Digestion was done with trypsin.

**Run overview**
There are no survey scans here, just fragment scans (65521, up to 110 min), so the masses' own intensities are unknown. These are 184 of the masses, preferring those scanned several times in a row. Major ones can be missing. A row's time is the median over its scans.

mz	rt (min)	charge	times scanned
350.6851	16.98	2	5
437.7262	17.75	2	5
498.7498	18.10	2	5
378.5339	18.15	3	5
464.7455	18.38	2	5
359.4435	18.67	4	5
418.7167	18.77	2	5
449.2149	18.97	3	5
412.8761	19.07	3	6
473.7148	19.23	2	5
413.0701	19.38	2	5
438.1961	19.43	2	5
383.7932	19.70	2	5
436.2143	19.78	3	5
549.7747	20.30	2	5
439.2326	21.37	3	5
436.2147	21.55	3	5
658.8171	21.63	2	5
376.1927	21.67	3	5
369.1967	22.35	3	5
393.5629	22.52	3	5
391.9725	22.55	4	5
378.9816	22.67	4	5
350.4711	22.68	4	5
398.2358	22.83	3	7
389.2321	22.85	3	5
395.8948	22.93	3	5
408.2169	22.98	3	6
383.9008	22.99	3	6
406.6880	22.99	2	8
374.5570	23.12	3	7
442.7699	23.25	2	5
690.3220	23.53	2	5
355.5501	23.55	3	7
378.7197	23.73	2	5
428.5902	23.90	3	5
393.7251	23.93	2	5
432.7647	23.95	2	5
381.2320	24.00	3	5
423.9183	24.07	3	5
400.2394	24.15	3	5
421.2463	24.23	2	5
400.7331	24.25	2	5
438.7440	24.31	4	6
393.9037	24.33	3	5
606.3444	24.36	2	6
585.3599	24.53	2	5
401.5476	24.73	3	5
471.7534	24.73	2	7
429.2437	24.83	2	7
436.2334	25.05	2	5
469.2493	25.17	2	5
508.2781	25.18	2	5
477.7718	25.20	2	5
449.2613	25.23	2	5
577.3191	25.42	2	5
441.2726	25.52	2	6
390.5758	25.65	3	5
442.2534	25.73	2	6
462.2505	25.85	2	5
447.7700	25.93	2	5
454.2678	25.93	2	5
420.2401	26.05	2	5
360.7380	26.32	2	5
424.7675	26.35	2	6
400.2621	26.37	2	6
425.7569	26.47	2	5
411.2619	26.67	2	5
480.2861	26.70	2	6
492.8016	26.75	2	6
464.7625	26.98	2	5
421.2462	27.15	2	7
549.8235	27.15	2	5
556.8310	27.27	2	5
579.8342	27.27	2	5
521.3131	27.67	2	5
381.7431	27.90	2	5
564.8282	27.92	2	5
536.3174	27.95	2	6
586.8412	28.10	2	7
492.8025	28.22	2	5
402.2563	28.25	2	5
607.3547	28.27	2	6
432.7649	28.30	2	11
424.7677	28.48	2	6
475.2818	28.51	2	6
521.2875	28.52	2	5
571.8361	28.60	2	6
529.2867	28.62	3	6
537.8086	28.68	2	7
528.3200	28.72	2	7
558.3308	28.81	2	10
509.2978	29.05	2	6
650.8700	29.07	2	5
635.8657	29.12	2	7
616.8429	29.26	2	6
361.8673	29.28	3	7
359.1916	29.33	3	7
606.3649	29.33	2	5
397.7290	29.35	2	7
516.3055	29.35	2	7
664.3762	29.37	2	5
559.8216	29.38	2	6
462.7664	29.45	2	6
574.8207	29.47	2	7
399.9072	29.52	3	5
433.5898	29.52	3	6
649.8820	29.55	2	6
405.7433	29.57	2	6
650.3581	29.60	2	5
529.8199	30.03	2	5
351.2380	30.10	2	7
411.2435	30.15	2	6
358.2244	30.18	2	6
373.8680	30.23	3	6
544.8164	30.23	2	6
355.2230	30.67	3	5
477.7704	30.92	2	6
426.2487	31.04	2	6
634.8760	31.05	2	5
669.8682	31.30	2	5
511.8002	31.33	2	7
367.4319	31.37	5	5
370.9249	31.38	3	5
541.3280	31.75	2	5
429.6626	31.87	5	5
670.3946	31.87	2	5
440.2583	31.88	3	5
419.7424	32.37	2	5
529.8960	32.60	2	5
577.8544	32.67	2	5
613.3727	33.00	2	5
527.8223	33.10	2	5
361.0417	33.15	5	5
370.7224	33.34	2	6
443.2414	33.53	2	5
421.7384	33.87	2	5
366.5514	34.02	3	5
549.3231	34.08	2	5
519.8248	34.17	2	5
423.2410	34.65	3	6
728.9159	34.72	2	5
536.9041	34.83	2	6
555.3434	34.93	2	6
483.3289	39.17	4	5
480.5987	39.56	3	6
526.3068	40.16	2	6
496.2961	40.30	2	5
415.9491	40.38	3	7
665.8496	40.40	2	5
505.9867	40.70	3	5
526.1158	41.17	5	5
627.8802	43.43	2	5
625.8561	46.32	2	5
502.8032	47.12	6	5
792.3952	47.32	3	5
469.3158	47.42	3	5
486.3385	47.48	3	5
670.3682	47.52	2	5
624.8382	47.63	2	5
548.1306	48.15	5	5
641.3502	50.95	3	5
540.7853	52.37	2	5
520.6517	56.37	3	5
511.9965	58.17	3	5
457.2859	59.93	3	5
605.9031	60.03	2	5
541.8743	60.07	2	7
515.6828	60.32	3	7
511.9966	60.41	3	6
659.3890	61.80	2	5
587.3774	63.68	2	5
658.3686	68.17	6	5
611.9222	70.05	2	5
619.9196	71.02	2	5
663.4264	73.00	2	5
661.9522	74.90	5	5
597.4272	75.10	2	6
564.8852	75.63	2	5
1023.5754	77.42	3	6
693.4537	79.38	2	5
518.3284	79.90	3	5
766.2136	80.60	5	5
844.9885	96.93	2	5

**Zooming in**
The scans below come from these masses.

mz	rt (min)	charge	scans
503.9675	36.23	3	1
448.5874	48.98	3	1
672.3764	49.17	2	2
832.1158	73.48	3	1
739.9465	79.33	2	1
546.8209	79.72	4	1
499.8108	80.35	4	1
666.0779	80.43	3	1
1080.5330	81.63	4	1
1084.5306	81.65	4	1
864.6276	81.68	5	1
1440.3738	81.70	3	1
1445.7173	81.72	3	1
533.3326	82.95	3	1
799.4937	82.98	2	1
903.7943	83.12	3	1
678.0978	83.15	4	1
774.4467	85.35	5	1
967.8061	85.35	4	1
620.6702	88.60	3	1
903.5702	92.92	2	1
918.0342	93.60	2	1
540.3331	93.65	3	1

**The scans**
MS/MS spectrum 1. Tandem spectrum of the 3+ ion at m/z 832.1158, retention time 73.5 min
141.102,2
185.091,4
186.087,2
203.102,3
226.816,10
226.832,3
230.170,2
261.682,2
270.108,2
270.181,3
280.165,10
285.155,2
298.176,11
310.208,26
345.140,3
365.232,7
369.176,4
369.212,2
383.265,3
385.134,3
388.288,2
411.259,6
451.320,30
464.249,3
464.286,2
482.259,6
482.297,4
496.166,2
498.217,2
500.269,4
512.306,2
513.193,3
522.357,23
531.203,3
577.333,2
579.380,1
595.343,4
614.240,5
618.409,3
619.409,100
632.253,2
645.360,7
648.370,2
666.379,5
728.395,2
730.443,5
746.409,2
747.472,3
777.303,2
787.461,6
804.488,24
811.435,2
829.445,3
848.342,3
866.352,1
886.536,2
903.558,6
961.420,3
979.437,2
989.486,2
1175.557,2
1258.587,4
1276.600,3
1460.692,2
Assigned peaks: 185.091 b2-18, 186.087 int(GQ), 203.102 b2, 261.682 y2(2+), 270.181 int(LVG), 280.165 int(PSI-18), 285.155 int(VGQ), 298.176 int(PSI), 310.208 y3(2+), 345.140 int(TQD), 369.176 b4-18, 411.259 int(PSII), 451.320 y1, 482.259 b5-18, 482.297 int(PSIIA), 500.269 b5, 522.357 y2, 595.343 b6-18, 619.409 y3, 645.360 int(PSIIAY), 666.379 b7-18, 730.443 y4-17, 747.472 y4, 787.461 y5-17, 804.488 y5, 829.445 b8-18, 886.536 y6-17, 903.558 y6, 1460.692 b14-18
ID: TTPSIIAYTQDGETLVGQPAK[+304.2071]
Match probability: 0.90

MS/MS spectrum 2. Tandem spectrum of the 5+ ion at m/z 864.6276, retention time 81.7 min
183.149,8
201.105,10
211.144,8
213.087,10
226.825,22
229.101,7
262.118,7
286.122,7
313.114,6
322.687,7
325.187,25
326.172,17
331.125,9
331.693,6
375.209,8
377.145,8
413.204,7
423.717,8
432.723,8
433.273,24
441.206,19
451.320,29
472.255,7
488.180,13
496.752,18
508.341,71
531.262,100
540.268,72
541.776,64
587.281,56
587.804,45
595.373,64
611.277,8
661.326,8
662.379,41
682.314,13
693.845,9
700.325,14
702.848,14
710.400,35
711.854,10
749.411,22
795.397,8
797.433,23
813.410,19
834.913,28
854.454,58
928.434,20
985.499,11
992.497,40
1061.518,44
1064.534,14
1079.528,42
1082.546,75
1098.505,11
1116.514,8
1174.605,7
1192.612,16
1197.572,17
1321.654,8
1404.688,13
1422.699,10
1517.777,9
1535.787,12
Assigned peaks: 183.149 int(LP-28), 201.105 int(PM-28), 211.144 int(LP), 213.087 int(DP), 229.101 int(PM), 262.118 int(NF), 286.122 int(PMG), 313.114 int(QSD-18), 325.187 int(PLN), 331.125 int(QSD), 377.145 int(NFD), 433.273 b1, 441.206 int(PTGGQ), 451.320 y1, 472.255 int(PLNF), 488.180 int(PMGSD), 508.341 y2, 541.776 y8(2+), 587.281 int(PLNFD), 595.373 y3, 662.379 b3, 710.400 y4, 749.411 b4, 797.433 y5, 834.913 y13(2+), 854.454 y6, 985.499 y7, 992.497 b6, 1061.518 b7-18, 1064.534 y8-18, 1079.528 b7, 1082.546 y8, 1174.605 b8-18, 1192.612 b8, 1197.572 y9, 1321.654 b9, 1404.688 b10-18, 1422.699 b10, 1517.777 b11-18, 1535.787 b11
ID: [+304.2071]-QTQSDQSIETLPTGGQSTAIDSTPLNFDPMGSDSGK[+304.2071]
Match probability: 0.99

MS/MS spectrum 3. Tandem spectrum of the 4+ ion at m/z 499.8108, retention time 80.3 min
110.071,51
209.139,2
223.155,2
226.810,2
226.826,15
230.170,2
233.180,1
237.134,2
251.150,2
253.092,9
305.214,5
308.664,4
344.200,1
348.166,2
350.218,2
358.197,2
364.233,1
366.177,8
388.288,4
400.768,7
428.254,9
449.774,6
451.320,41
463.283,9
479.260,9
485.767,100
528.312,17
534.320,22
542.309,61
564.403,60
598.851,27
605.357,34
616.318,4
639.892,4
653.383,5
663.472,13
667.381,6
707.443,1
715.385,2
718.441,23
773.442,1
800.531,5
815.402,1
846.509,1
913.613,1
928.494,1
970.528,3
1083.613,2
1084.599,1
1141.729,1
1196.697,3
Assigned peaks: 110.071 immonium H, 209.139 int(HV-28), 223.155 int(LH-28), 237.134 int(HV), 251.150 int(LH), 253.092 int(HD), 305.214 whole tag, 350.218 int(LHV), 364.233 int(ILH), 366.177 int(LHD), 400.768 y4(2+), 428.254 b6(2+), 451.320 y1, 463.283 b2, 479.260 int(LHDI), 485.767 b7(2+), 534.320 b3, 542.309 b8(2+), 564.403 y2, 598.851 b9(2+), 605.357 b4, 639.892 y8(2+), 663.472 y3, 667.381 b10(2+), 718.441 b5, 800.531 y4, 913.613 y5, 970.528 b7, 1083.613 b8, 1141.729 y7, 1196.697 b9
ID: [+304.2071]-TGAALHDILHVLK[+304.2071]
Match probability: 0.99

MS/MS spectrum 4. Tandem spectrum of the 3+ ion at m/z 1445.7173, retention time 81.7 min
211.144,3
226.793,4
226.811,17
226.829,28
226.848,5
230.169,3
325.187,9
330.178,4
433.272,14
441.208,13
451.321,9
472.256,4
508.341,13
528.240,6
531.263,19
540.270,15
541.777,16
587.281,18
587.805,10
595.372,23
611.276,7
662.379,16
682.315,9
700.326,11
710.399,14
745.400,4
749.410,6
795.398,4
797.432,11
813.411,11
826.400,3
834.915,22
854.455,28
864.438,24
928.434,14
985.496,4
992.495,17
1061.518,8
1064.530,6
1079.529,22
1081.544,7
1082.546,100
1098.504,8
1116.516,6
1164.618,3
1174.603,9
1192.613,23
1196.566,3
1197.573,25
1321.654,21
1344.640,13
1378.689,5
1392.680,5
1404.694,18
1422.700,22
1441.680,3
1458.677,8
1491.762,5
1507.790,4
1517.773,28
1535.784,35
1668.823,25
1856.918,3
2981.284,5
Relative to scan 2, this peptide measures about 16.03 Da heavier. Recurring here: that scan's y4, y5, y6, y7, y8, y8(2+), y9 and y13(2+).
Assigned peaks: 211.144 int(PL), 325.187 int(PLN), 433.272 b1, 451.321 y1, 472.256 int(PLNF), 508.341 y2, 541.777 y8(2+), 587.281 int(PLNFD), 595.372 y3, 662.379 b3, 710.399 y4, 749.410 b4, 797.432 y5, 826.400 y13-17(2+), 834.915 y13(2+), 854.455 y6, 864.438 b5, 985.496 y7, 992.495 b6, 1061.518 b7-18, 1064.530 y8-18, 1079.529 b7, 1082.546 y8, 1164.618 a8, 1174.603 b8-18, 1192.613 b8, 1197.573 y9, 1321.654 b9, 1344.640 y10, 1404.694 b10-18, 1422.700 b10, 1458.677 y11, 1507.790 a11, 1517.773 b11-18, 1535.784 b11, 1668.823 y13
ID: [+304.2071]-QTQSDQSIETLP[+15.9949]TGGQSTAIDSTPLNFDPMGSDSGK[+304.2071]
Match probability: 0.90

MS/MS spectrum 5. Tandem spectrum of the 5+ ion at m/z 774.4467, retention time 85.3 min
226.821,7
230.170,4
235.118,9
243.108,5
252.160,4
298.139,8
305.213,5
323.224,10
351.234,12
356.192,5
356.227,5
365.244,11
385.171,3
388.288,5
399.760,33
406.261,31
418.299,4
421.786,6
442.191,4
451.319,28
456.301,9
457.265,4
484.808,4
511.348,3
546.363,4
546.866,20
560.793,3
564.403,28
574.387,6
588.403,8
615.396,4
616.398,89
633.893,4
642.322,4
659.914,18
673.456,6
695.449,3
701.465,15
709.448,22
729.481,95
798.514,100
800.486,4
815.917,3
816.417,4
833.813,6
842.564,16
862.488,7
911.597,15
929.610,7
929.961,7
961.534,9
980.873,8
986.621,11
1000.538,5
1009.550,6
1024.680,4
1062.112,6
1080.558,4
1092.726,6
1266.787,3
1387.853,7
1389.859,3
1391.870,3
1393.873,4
Assigned peaks: 235.118 int(PH), 243.108 int(NQ), 298.139 int(PAE), 305.213 whole tag, 351.234 y3(2+), 356.192 int(NQI), 385.171 int(PAES), 399.760 y4(2+), 406.261 b1, 451.319 y1, 456.301 y5(2+), 564.403 y2, 588.403 a3, 616.398 b3, 633.893 y8(2+), 701.465 y3, 729.481 b4, 798.514 y4, 800.486 y11(2+), 842.564 b5, 862.488 y17(3+), 911.597 y5, 961.534 y20(3+), 986.621 b7, 1009.550 y22(3+), 1024.680 y6, 1266.787 y8
ID: [+304.2071]-TPLIISGPAESSTDK[+304.2071]YYAVNQIIPHLK[+304.2071]
Match probability: 0.99

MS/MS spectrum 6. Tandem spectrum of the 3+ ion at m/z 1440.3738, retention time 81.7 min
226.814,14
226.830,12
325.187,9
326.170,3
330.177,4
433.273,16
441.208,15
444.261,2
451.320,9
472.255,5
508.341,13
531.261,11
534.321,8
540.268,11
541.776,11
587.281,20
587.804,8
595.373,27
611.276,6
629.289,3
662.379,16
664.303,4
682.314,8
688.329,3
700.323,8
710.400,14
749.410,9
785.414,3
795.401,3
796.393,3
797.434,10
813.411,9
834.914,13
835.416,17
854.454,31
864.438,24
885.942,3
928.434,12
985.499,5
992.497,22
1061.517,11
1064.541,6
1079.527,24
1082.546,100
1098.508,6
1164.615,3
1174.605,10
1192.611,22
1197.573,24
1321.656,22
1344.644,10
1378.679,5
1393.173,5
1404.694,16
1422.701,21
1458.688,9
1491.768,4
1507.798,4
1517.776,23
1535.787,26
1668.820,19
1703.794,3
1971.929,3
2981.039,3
The same neutral mass as scan 2, at another charge and at about the same time. The peaks in common include that scan's y4, y5, y6, y7, y8, y8(2+), y9 and y13(2+).
Assigned peaks: 325.187 int(PLN), 433.273 b1, 441.208 int(PTGGQ), 451.320 y1, 472.255 int(PLNF), 508.341 y2, 534.321 b2, 541.776 y8(2+), 587.281 int(PLNFD), 595.373 y3, 662.379 b3, 710.400 y4, 749.410 b4, 797.434 y5, 834.914 y13(2+), 835.416 y13(2+) iso1, 854.454 y6, 864.438 b5, 985.499 y7, 992.497 b6, 1061.517 b7-18, 1064.541 y8-18, 1079.527 b7, 1082.546 y8, 1164.615 a8, 1174.605 b8-18, 1192.611 b8, 1197.573 y9, 1321.656 b9, 1344.644 y10, 1404.694 b10-18, 1422.701 b10, 1458.688 y11, 1507.798 a11, 1517.776 b11-18, 1535.787 b11, 1668.820 y13, 1971.929 y16
ID: [+304.2071]-QTQSDQSIETLPTGGQSTAIDSTPLNFDPMGSDSGK[+304.2071]
Match probability: 0.99

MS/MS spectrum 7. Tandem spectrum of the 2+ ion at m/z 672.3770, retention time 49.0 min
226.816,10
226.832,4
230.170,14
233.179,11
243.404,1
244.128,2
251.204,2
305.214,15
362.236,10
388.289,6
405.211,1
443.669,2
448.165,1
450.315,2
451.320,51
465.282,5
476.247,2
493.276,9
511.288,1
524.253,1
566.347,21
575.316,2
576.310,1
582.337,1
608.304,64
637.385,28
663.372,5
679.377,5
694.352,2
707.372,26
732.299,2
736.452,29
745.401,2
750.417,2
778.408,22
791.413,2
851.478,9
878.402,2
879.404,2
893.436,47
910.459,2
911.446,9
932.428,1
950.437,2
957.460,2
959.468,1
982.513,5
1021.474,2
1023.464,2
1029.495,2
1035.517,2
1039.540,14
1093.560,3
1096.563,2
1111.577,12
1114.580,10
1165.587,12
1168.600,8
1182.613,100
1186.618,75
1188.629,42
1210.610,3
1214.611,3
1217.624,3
Assigned peaks: 305.214 whole tag, 362.236 b1, 451.320 y1, 465.282 a2, 493.276 b2, 566.347 y2, 608.304 b3, 637.385 y3, 663.372 precursor-18(2+), 679.377 a4, 707.372 b4, 736.452 y4, 750.417 a5, 778.408 b5, 851.478 y5, 893.436 b6, 982.513 y6
ID: [+304.2071]-GMDVADK[+304.2071]
Match probability: 0.99

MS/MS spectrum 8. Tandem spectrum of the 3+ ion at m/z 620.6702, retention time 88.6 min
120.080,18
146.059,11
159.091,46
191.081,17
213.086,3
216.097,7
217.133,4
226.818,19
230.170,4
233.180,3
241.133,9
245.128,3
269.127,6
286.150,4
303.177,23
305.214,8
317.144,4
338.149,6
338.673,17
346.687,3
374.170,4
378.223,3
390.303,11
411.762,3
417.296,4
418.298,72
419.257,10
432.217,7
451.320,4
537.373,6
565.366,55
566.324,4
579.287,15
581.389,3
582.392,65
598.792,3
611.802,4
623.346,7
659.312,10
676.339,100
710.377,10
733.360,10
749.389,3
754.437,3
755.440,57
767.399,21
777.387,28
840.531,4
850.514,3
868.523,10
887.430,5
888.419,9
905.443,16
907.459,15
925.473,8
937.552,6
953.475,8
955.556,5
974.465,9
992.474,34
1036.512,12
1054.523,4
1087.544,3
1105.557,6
Assigned peaks: 120.080 immonium F, 159.091 immonium W, 216.097 int(SQ), 217.133 int(PF-28), 245.128 int(PF), 286.150 y2-17, 303.177 y2, 305.214 whole tag, 317.144 int(SQT), 338.149 int(FW[+3.9949]), 338.673 y5(2+), 374.170 int(PFE), 390.303 a1, 418.298 b1, 432.217 y3, 537.373 a2, 565.366 b2, 579.287 y4, 659.312 y5-17, 676.339 y5, 755.440 b3, 777.387 y6, 840.531 a4, 850.514 b4-18, 868.523 b4, 887.430 y7-18, 888.419 y7-17, 905.443 y7, 937.552 b5-18, 955.556 b5, 974.465 y8-18, 992.474 y8, 1087.544 y9-18, 1105.557 y9
ID: [+304.2071]-LFW[+3.9949]LSQTPFEQR
Match probability: 0.90

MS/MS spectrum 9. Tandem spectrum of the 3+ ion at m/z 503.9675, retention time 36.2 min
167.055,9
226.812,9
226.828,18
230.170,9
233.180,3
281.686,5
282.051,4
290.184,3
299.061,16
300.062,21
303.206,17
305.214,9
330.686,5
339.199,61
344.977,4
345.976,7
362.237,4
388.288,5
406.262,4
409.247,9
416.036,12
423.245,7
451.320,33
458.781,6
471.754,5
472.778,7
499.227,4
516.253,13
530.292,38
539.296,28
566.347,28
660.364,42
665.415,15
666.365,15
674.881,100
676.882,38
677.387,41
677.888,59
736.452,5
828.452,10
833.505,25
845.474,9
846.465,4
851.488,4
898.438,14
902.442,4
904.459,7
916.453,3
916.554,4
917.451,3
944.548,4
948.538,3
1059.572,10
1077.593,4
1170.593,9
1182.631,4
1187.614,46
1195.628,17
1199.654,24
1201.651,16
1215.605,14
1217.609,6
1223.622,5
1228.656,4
Assigned peaks: 281.686 b2(2+), 305.214 whole tag, 330.686 b3-17(2+), 339.199 b3(2+), 406.262 b1, 423.245 b5(2+), 451.320 y1, 472.778 b6(2+), 530.292 b7(2+), 566.347 y2, 660.364 b3-17, 665.415 y3, 677.387 b3, 736.452 y4, 828.452 b5-17, 833.505 y5, 845.474 b5, 916.554 a6, 944.548 b6, 948.538 y6, 1059.572 b7
ID: [+304.2071]-TRDPAVDK[+304.2071]
Match probability: 0.99

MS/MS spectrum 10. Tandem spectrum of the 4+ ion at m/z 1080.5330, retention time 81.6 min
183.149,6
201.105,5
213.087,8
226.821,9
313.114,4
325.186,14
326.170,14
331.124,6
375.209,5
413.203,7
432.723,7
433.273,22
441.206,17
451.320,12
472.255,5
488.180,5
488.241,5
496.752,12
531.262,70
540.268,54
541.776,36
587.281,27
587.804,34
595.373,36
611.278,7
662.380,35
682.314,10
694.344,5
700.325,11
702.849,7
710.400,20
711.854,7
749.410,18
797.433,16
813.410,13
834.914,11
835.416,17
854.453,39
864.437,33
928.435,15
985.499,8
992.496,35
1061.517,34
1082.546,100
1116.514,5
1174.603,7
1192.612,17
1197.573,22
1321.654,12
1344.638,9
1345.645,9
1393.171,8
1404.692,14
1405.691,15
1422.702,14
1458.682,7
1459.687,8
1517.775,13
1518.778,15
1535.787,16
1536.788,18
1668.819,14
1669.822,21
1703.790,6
The same neutral mass as scan 2, in a different charge state and at about the same time. Recurring here: that scan's y4, y5, y6, y7, y8, y8(2+), y9 and y13(2+).
Assigned peaks: 213.087 int(DP), 313.114 int(QSD-18), 325.186 int(PLN), 331.124 int(QSD), 433.273 b1, 441.206 int(PTGGQ), 451.320 y1, 472.255 int(PLNF), 488.180 int(PMGSD), 541.776 y8(2+), 587.281 int(PLNFD), 595.373 y3, 662.380 b3, 710.400 y4, 749.410 b4, 797.433 y5, 834.914 y13(2+), 835.416 y13(2+) iso1, 854.453 y6, 864.437 b5, 985.499 y7, 992.496 b6, 1061.517 b7-18, 1082.546 y8, 1174.603 b8-18, 1192.612 b8, 1197.573 y9, 1321.654 b9, 1344.638 y10, 1345.645 y10 iso1, 1404.692 b10-18, 1405.691 b10-18 iso1, 1422.702 b10, 1458.682 y11, 1459.687 y11 iso1, 1517.775 b11-18, 1518.778 b11-18 iso1, 1535.787 b11, 1536.788 b11 iso1, 1668.819 y13, 1669.822 y13 iso1
ID: [+304.2071]-QTQSDQSIETLPTGGQSTAIDSTPLNFDPMGSDSGK[+304.2071]
Match probability: 0.99

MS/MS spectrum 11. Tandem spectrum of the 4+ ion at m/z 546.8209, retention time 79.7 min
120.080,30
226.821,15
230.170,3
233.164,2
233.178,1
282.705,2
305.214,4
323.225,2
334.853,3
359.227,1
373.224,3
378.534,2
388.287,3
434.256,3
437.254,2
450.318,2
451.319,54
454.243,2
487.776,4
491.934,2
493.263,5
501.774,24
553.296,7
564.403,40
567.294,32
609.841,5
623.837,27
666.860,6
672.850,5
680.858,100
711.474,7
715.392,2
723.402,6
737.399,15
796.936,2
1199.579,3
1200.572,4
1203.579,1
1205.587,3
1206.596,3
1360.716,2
Assigned peaks: 120.080 immonium F, 282.705 y2(2+), 305.214 whole tag, 334.853 b5(3+), 373.224 b3(2+), 378.534 b6(3+), 437.254 b4(2+), 451.319 y1, 454.243 b8(3+), 491.934 b9(3+), 493.263 b5-17(2+), 501.774 b5(2+), 564.403 y2, 567.294 b6(2+), 623.837 b7(2+), 680.858 b8(2+), 711.474 y3, 737.399 b9(2+), 1360.716 b8
ID: [+304.2071]-RFHQEMLNLFLK[+304.2071]
Match probability: 0.99

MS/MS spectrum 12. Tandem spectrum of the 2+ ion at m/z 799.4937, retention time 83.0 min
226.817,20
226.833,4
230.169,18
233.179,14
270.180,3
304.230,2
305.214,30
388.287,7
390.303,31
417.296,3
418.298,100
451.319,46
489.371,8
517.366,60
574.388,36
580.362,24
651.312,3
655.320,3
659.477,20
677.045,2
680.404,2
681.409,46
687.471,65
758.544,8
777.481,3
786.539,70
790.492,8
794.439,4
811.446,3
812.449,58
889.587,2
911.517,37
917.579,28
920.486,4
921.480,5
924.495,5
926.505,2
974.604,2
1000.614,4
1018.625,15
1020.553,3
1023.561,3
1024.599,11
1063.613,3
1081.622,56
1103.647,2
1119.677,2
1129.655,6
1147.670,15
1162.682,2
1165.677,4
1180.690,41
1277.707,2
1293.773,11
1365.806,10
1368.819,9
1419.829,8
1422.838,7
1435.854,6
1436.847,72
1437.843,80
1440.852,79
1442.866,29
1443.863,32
Assigned peaks: 270.180 int(VGL), 305.214 whole tag, 390.303 a1, 418.298 b1, 451.319 y1, 489.371 a2, 517.366 b2, 574.388 b3, 580.362 y2, 659.477 a4, 681.409 y3, 687.471 b4, 758.544 a5, 786.539 b5, 790.492 precursor-18(2+), 794.439 y4-18, 812.449 y4, 889.587 a6, 911.517 y5, 917.579 b6, 1000.614 b7-18, 1018.625 b7, 1024.599 y6, 1063.613 y7-18, 1081.622 y7, 1119.677 a8, 1129.655 b8-18, 1147.670 b8, 1162.682 y8-18, 1180.690 y8
ID: [+304.2071]-LVGLVMTEK[+304.2071]
Match probability: 0.99

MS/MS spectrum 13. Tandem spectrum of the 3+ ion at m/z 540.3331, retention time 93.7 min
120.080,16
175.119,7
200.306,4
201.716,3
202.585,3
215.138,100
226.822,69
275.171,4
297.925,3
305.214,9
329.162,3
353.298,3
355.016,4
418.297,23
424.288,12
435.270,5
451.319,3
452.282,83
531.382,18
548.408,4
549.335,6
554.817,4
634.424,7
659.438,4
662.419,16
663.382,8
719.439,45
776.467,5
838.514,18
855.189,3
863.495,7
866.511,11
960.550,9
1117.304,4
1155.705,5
Assigned peaks: 120.080 immonium F, 175.119 y1, 305.214 whole tag, 418.297 b1, 435.270 y3, 531.382 b2, 659.438 b3, 663.382 y5, 776.467 y6, 863.495 y7, 960.550 y8
ID: [+304.2071]-LIQPSLLDFLR
Match probability: 0.99

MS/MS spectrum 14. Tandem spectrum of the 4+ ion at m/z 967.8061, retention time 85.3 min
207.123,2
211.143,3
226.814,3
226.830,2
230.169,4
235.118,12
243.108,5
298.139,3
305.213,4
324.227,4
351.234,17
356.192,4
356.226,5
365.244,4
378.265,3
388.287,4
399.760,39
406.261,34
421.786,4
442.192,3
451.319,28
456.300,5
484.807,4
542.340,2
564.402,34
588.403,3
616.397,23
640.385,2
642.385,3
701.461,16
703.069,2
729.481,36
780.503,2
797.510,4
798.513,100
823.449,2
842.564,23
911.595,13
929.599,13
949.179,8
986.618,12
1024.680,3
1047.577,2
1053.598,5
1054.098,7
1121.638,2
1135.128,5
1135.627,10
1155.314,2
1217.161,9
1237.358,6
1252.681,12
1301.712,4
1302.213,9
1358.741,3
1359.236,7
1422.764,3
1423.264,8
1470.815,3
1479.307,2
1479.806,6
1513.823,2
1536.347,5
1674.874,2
Same neutral mass as scan 5, in a different charge state and at about the same time. The peaks in common include that scan's y2, y3, y3(2+), y4, y4(2+), y5, y5(2+) and y6.
Assigned peaks: 207.123 int(PH-28), 211.143 int(PL), 235.118 int(PH), 243.108 int(NQ), 298.139 int(PAE), 305.213 whole tag, 324.227 int(PLI), 351.234 y3(2+), 356.192 int(NQI), 378.265 a1, 399.760 y4(2+), 406.261 b1, 451.319 y1, 456.300 y5(2+), 564.402 y2, 588.403 a3, 616.397 b3, 701.461 y3, 729.481 b4, 780.503 y4-18, 798.513 y4, 842.564 b5, 911.595 y5, 929.599 b6, 986.618 b7, 1024.680 y6, 1053.598 b15(2+), 1054.098 b15(2+) iso1, 1135.128 b16(2+), 1135.627 b16(2+) iso1, 1301.712 b19(2+), 1302.213 b19(2+) iso1, 1358.741 b20(2+), 1359.236 b20(2+) iso1, 1422.764 b21(2+), 1423.264 b21(2+) iso1, 1479.307 b22(2+), 1479.806 b22(2+) iso1, 1513.823 y22(2+)
ID: [+304.2071]-TPLIISGPAESSTDK[+304.2071]YYAVNQIIPHLK[+304.2071]
Match probability: 0.99

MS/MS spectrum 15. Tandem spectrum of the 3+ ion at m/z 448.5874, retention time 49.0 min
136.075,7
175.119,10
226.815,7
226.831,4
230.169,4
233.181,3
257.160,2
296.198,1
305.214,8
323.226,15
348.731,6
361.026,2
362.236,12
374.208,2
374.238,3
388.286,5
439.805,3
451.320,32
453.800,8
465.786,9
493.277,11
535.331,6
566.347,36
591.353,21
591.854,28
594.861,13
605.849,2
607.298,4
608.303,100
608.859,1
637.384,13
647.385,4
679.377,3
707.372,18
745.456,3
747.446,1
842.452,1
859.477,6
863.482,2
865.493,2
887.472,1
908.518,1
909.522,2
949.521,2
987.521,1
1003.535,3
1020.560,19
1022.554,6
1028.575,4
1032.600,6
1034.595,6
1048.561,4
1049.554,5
Same neutral mass as scan 7, at another charge and at about the same time. Recurring here: scan 7's b1, b2, b3, b4, y1, y2 and y3.
Assigned peaks: 305.214 whole tag, 362.236 b1, 451.320 y1, 493.277 b2, 566.347 y2, 608.303 b3, 637.384 y3, 679.377 a4, 707.372 b4
ID: [+304.2071]-GMDVADK[+304.2071]
Match probability: 0.99

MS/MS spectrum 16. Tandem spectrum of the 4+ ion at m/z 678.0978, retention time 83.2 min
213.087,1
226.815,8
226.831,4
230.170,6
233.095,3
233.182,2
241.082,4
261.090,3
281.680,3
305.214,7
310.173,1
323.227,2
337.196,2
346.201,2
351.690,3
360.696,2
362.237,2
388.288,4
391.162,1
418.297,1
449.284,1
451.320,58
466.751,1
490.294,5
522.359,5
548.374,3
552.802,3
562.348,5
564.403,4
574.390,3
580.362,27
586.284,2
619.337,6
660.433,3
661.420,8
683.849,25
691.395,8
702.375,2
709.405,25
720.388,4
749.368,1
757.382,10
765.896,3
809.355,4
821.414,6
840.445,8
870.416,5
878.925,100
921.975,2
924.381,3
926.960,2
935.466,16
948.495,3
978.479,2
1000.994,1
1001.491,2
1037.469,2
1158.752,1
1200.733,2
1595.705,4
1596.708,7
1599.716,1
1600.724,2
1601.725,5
Assigned peaks: 233.095 int(ME-28), 261.090 int(ME), 281.680 y2-18(2+), 305.214 whole tag, 346.201 y3-18(2+), 362.237 b1, 391.162 int(DFQ), 451.320 y1, 490.294 b2, 552.802 b7(2+), 562.348 y2-18, 580.362 y2, 619.337 b3, 683.849 b9(2+), 691.395 y3-18, 702.375 b4-18, 709.405 y3, 720.388 b4, 757.382 b10(2+), 821.414 b11(2+), 840.445 y4, 870.416 b12-17(2+), 878.925 b12(2+), 926.960 b13-17(2+), 935.466 b13(2+), 948.495 b6, 1000.994 b14(2+), 1001.491 b14(2+) iso1
ID: [+304.2071]-GQETLDRFDFQDLMEEK[+304.2071]
Match probability: 0.99

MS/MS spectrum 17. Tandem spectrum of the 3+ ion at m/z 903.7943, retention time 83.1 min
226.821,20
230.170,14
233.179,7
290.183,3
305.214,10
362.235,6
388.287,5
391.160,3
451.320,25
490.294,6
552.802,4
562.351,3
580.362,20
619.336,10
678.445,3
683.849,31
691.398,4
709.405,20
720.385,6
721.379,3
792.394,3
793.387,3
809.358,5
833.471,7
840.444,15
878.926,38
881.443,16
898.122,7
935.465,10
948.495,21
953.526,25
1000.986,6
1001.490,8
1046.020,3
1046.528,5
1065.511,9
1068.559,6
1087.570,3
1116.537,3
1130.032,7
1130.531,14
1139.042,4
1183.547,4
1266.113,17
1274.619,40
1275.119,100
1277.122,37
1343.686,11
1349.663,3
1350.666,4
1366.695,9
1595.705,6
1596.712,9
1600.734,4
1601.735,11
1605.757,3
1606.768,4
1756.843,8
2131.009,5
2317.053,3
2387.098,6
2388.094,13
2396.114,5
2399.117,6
Same neutral mass as scan 16, in a different charge state and at about the same time. The peaks in common include that scan's b9(2+), b12(2+), b13(2+), b14(2+), y1, y2, y3 and y4.
Assigned peaks: 305.214 whole tag, 362.235 b1, 391.160 int(DFQ), 451.320 y1, 490.294 b2, 552.802 b7(2+), 562.351 y2-18, 580.362 y2, 619.336 b3, 683.849 b9(2+), 691.398 y3-18, 709.405 y3, 720.385 b4, 833.471 b5, 840.444 y4, 878.926 b12(2+), 881.443 y11(2+), 898.122 precursor-17(3+), 935.465 b13(2+), 948.495 b6, 953.526 y5, 1000.986 b14(2+), 1001.490 b14(2+) iso1, 1046.020 y14(2+), 1046.528 y14(2+) iso1, 1065.511 b15(2+), 1068.559 y6, 1087.570 b7-17, 1130.032 b16(2+), 1130.531 b16(2+) iso1, 1343.686 y8, 1349.663 b9-17, 1350.666 b9-17 iso1, 1366.695 b9, 1756.843 b12
ID: [+304.2071]-GQETLDRFDFQDLMEEK[+304.2071]
Match probability: 0.99

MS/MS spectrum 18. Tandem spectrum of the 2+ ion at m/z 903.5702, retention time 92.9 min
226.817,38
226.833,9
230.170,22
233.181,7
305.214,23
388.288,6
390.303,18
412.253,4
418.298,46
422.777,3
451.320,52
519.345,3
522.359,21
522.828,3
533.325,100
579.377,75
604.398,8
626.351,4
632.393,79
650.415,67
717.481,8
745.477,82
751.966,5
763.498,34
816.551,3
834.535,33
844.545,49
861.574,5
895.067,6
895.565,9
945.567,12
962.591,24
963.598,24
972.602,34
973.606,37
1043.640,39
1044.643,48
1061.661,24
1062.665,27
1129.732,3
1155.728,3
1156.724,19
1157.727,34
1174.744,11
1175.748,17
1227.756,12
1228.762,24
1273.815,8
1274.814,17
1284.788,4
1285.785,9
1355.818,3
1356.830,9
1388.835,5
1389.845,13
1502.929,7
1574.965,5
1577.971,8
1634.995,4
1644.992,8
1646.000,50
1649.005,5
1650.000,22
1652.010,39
Assigned peaks: 305.214 whole tag, 390.303 a1, 412.253 int(IVQA), 418.298 b1, 451.320 y1, 522.359 y2, 533.325 b2, 579.377 y3, 604.398 a3, 632.393 b3, 650.415 y4, 717.481 a4, 745.477 b4, 763.498 y5, 816.551 a5, 834.535 y6, 844.545 b5, 945.567 y7-17, 962.591 y7, 963.598 y7 iso1, 972.602 b6, 973.606 b6 iso1, 1043.640 b7, 1044.643 y8-17, 1061.661 y8, 1062.665 y8 iso1, 1156.724 b8, 1157.727 y9-17, 1174.744 y9, 1227.756 b9, 1273.815 y10, 1284.788 b10, 1355.818 b11, 1388.835 y11
ID: [+304.2071]-IDVIVQALAGAK[+304.2071]
Match probability: 0.99

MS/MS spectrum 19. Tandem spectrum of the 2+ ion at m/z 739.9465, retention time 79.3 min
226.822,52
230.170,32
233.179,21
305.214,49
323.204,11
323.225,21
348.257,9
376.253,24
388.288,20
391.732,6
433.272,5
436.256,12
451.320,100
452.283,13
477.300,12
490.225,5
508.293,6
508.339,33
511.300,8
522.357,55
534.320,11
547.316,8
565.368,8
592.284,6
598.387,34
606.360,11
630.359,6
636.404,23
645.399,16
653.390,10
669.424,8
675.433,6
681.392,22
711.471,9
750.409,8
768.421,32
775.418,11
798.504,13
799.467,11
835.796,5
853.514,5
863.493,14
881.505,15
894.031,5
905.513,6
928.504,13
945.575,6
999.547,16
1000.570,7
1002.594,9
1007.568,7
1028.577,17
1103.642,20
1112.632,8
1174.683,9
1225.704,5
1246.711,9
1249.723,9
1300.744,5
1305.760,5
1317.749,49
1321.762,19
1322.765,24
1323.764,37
Assigned peaks: 305.214 whole tag, 348.257 a1, 376.253 b1, 451.320 y1, 477.300 b2, 534.320 b3, 598.387 y2, 653.390 a4, 681.392 b4, 711.471 y3, 750.409 b5-18, 768.421 b5, 798.504 y4, 853.514 a6, 863.493 b6-18, 881.505 b6, 945.575 y5, 1002.594 y6, 1028.577 b7, 1103.642 y7
ID: [+304.2071]-ATGFSIFK[+304.2071]
Match probability: 0.99
Probably co-isolated: [+304.2071]-FLAYEALLEK[+304.2071]YPQHHGK[+304.2071] (4+, m/z 739.93): 508.339 y2, 565.368 b2, 636.404 b3, 645.399 y3, 799.467 b4, 999.547 b6, 1007.568 y6, 1112.632 b7

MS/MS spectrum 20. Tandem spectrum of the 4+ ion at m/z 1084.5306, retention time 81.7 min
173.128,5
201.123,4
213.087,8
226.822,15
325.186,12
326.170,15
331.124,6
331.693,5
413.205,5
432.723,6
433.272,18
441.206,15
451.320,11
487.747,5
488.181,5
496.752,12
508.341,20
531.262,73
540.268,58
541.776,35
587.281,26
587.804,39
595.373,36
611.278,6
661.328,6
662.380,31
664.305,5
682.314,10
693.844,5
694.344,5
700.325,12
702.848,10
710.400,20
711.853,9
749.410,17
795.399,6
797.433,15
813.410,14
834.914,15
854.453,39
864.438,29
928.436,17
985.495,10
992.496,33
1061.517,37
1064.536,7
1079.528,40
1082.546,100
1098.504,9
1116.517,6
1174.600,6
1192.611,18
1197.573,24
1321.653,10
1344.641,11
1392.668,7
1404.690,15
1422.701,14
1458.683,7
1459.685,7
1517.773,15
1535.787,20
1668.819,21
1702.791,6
Same neutral mass as scan 4, in a different charge state and at about the same time. The peaks in common include that scan's y7, y8, y8(2+), y9, y10, y11, y13 and y13(2+).
Assigned peaks: 173.128 int(SI-28), 201.123 int(SI), 213.087 int(DP), 325.186 int(PLN), 331.124 int(QSD), 433.272 b1, 451.320 y1, 488.181 int(PMGSD), 508.341 y2, 541.776 y8(2+), 587.281 int(PLNFD), 595.373 y3, 662.380 b3, 664.305 y10-17(2+), 710.400 y4, 749.410 b4, 797.433 y5, 834.914 y13(2+), 854.453 y6, 864.438 b5, 985.495 y7, 992.496 b6, 1061.517 b7-18, 1064.536 y8-18, 1079.528 b7, 1082.546 y8, 1174.600 b8-18, 1192.611 b8, 1197.573 y9, 1321.653 b9, 1344.641 y10, 1404.690 b10-18, 1422.701 b10, 1458.683 y11, 1459.685 y11 iso1, 1517.773 b11-18, 1535.787 b11, 1668.819 y13
ID: [+304.2071]-QTQSDQSIETLP[+15.9949]TGGQSTAIDSTPLNFDPMGSDSGK[+304.2071]
Match probability: 0.98

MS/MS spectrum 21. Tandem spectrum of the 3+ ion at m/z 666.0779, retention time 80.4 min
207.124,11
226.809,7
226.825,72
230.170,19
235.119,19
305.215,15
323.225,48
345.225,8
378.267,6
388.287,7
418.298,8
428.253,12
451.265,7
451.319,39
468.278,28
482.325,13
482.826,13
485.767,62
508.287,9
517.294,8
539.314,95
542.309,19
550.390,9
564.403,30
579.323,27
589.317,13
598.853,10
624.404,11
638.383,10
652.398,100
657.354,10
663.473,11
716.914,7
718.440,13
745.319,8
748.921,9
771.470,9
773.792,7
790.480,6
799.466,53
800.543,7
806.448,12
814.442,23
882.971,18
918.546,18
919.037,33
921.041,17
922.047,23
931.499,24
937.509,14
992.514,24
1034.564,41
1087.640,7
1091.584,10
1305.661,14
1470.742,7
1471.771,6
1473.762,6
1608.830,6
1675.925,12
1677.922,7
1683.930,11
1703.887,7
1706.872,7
The same neutral mass as scan 3, in a different charge state and at about the same time. The peaks in common include scan 3's b5, b6(2+), b7(2+), b8(2+), b9(2+), y1, y2 and y3.
Assigned peaks: 305.215 whole tag, 378.267 a1, 428.253 b6(2+), 451.319 y1, 485.767 b7(2+), 542.309 b8(2+), 564.403 y2, 598.853 b9(2+), 663.473 y3, 716.914 b11(2+), 718.440 b5
ID: [+304.2071]-TGAALHDILHVLK[+304.2071]
Match probability: 0.99

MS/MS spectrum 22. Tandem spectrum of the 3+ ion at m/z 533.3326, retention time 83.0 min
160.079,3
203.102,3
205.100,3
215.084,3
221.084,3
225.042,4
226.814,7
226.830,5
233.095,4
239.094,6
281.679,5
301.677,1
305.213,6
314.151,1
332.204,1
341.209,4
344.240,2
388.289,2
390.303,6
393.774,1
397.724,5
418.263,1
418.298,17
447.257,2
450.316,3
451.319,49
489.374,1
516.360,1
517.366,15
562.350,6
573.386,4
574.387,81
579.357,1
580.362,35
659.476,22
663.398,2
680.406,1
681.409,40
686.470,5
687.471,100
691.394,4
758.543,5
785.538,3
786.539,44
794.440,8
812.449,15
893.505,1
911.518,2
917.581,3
Same neutral mass as scan 12, at another charge and at about the same time. The peaks in common include scan 12's b4, b5, b6, y1, y2, y3, y4 and y5.
Assigned peaks: 205.100 int(MT-28), 215.084 int(MT-18), 233.095 int(MT), 281.679 y2-18(2+), 305.213 whole tag, 332.204 y3-18(2+), 341.209 y3(2+), 390.303 a1, 397.724 y4-18(2+), 418.298 b1, 447.257 y5-18(2+), 451.319 y1, 489.374 a2, 517.366 b2, 562.350 y2-18, 574.387 b3, 580.362 y2, 659.476 a4, 663.398 y3-18, 681.409 y3, 687.471 b4, 758.543 a5, 786.539 b5, 794.440 y4-18, 812.449 y4, 893.505 y5-18, 911.518 y5, 917.581 b6
ID: [+304.2071]-LVGLVMTEK[+304.2071]
Match probability: 0.99

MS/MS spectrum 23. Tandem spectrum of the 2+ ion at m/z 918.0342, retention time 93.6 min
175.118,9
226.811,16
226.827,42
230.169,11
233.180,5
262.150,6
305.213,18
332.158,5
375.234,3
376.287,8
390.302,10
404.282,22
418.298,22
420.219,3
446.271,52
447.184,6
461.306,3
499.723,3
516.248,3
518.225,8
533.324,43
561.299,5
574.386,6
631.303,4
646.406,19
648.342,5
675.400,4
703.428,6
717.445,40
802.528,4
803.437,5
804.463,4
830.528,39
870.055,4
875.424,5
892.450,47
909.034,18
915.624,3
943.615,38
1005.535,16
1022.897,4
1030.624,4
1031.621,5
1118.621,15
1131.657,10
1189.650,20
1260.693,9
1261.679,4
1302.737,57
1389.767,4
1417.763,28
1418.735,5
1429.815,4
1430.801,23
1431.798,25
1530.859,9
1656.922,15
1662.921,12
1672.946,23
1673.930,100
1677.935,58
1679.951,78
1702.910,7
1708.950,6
Assigned peaks: 175.118 y1, 262.150 y2, 305.213 whole tag, 332.158 int(PFS), 375.234 y3, 390.302 a1, 418.298 b1, 446.271 y4, 447.184 int(PFSD), 518.225 int(PFSDA), 533.324 b2, 561.299 y5, 631.303 y6-17, 646.406 b3, 717.445 b4, 802.528 a5, 830.528 b5, 875.424 y8-17, 892.450 y8, 909.034 precursor-18(2+), 943.615 b6, 1005.535 y9, 1118.621 y10, 1189.650 y11, 1302.737 y12, 1417.763 y13
ID: [+304.2071]-IDLALLPFSDALSR
Match probability: 0.99

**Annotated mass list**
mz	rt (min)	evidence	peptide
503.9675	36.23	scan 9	[+304.2071]-TRDPAVDK[+304.2071]
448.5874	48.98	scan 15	[+304.2071]-GMDVADK[+304.2071]
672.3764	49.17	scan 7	[+304.2071]-GMDVADK[+304.2071]
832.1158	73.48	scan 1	TTPSIIAYTQDGETLVGQPAK[+304.2071]
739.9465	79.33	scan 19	[+304.2071]-ATGFSIFK[+304.2071]
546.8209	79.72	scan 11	[+304.2071]-RFHQEMLNLFLK[+304.2071]
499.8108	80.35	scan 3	[+304.2071]-TGAALHDILHVLK[+304.2071]
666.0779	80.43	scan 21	[+304.2071]-TGAALHDILHVLK[+304.2071]
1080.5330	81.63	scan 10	[+304.2071]-QTQSDQSIETLPTGGQSTAIDSTPLNFDPMGSDSGK[+304.2071]
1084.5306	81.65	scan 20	[+304.2071]-QTQSDQSIETLP[+15.9949]TGGQSTAIDSTPLNFDPMGSDSGK[+304.2071]
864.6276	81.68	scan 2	[+304.2071]-QTQSDQSIETLPTGGQSTAIDSTPLNFDPMGSDSGK[+304.2071]
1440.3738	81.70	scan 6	[+304.2071]-QTQSDQSIETLPTGGQSTAIDSTPLNFDPMGSDSGK[+304.2071]
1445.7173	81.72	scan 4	[+304.2071]-QTQSDQSIETLP[+15.9949]TGGQSTAIDSTPLNFDPMGSDSGK[+304.2071]
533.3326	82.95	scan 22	[+304.2071]-LVGLVMTEK[+304.2071]
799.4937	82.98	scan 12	[+304.2071]-LVGLVMTEK[+304.2071]
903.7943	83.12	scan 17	[+304.2071]-GQETLDRFDFQDLMEEK[+304.2071]
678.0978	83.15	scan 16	[+304.2071]-GQETLDRFDFQDLMEEK[+304.2071]
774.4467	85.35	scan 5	[+304.2071]-TPLIISGPAESSTDK[+304.2071]YYAVNQIIPHLK[+304.2071]
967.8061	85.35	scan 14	[+304.2071]-TPLIISGPAESSTDK[+304.2071]YYAVNQIIPHLK[+304.2071]
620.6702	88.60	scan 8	[+304.2071]-LFW[+3.9949]LSQTPFEQR
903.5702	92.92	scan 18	[+304.2071]-IDVIVQALAGAK[+304.2071]
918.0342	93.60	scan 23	[+304.2071]-IDLALLPFSDALSR
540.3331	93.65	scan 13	[+304.2071]-LIQPSLLDFLR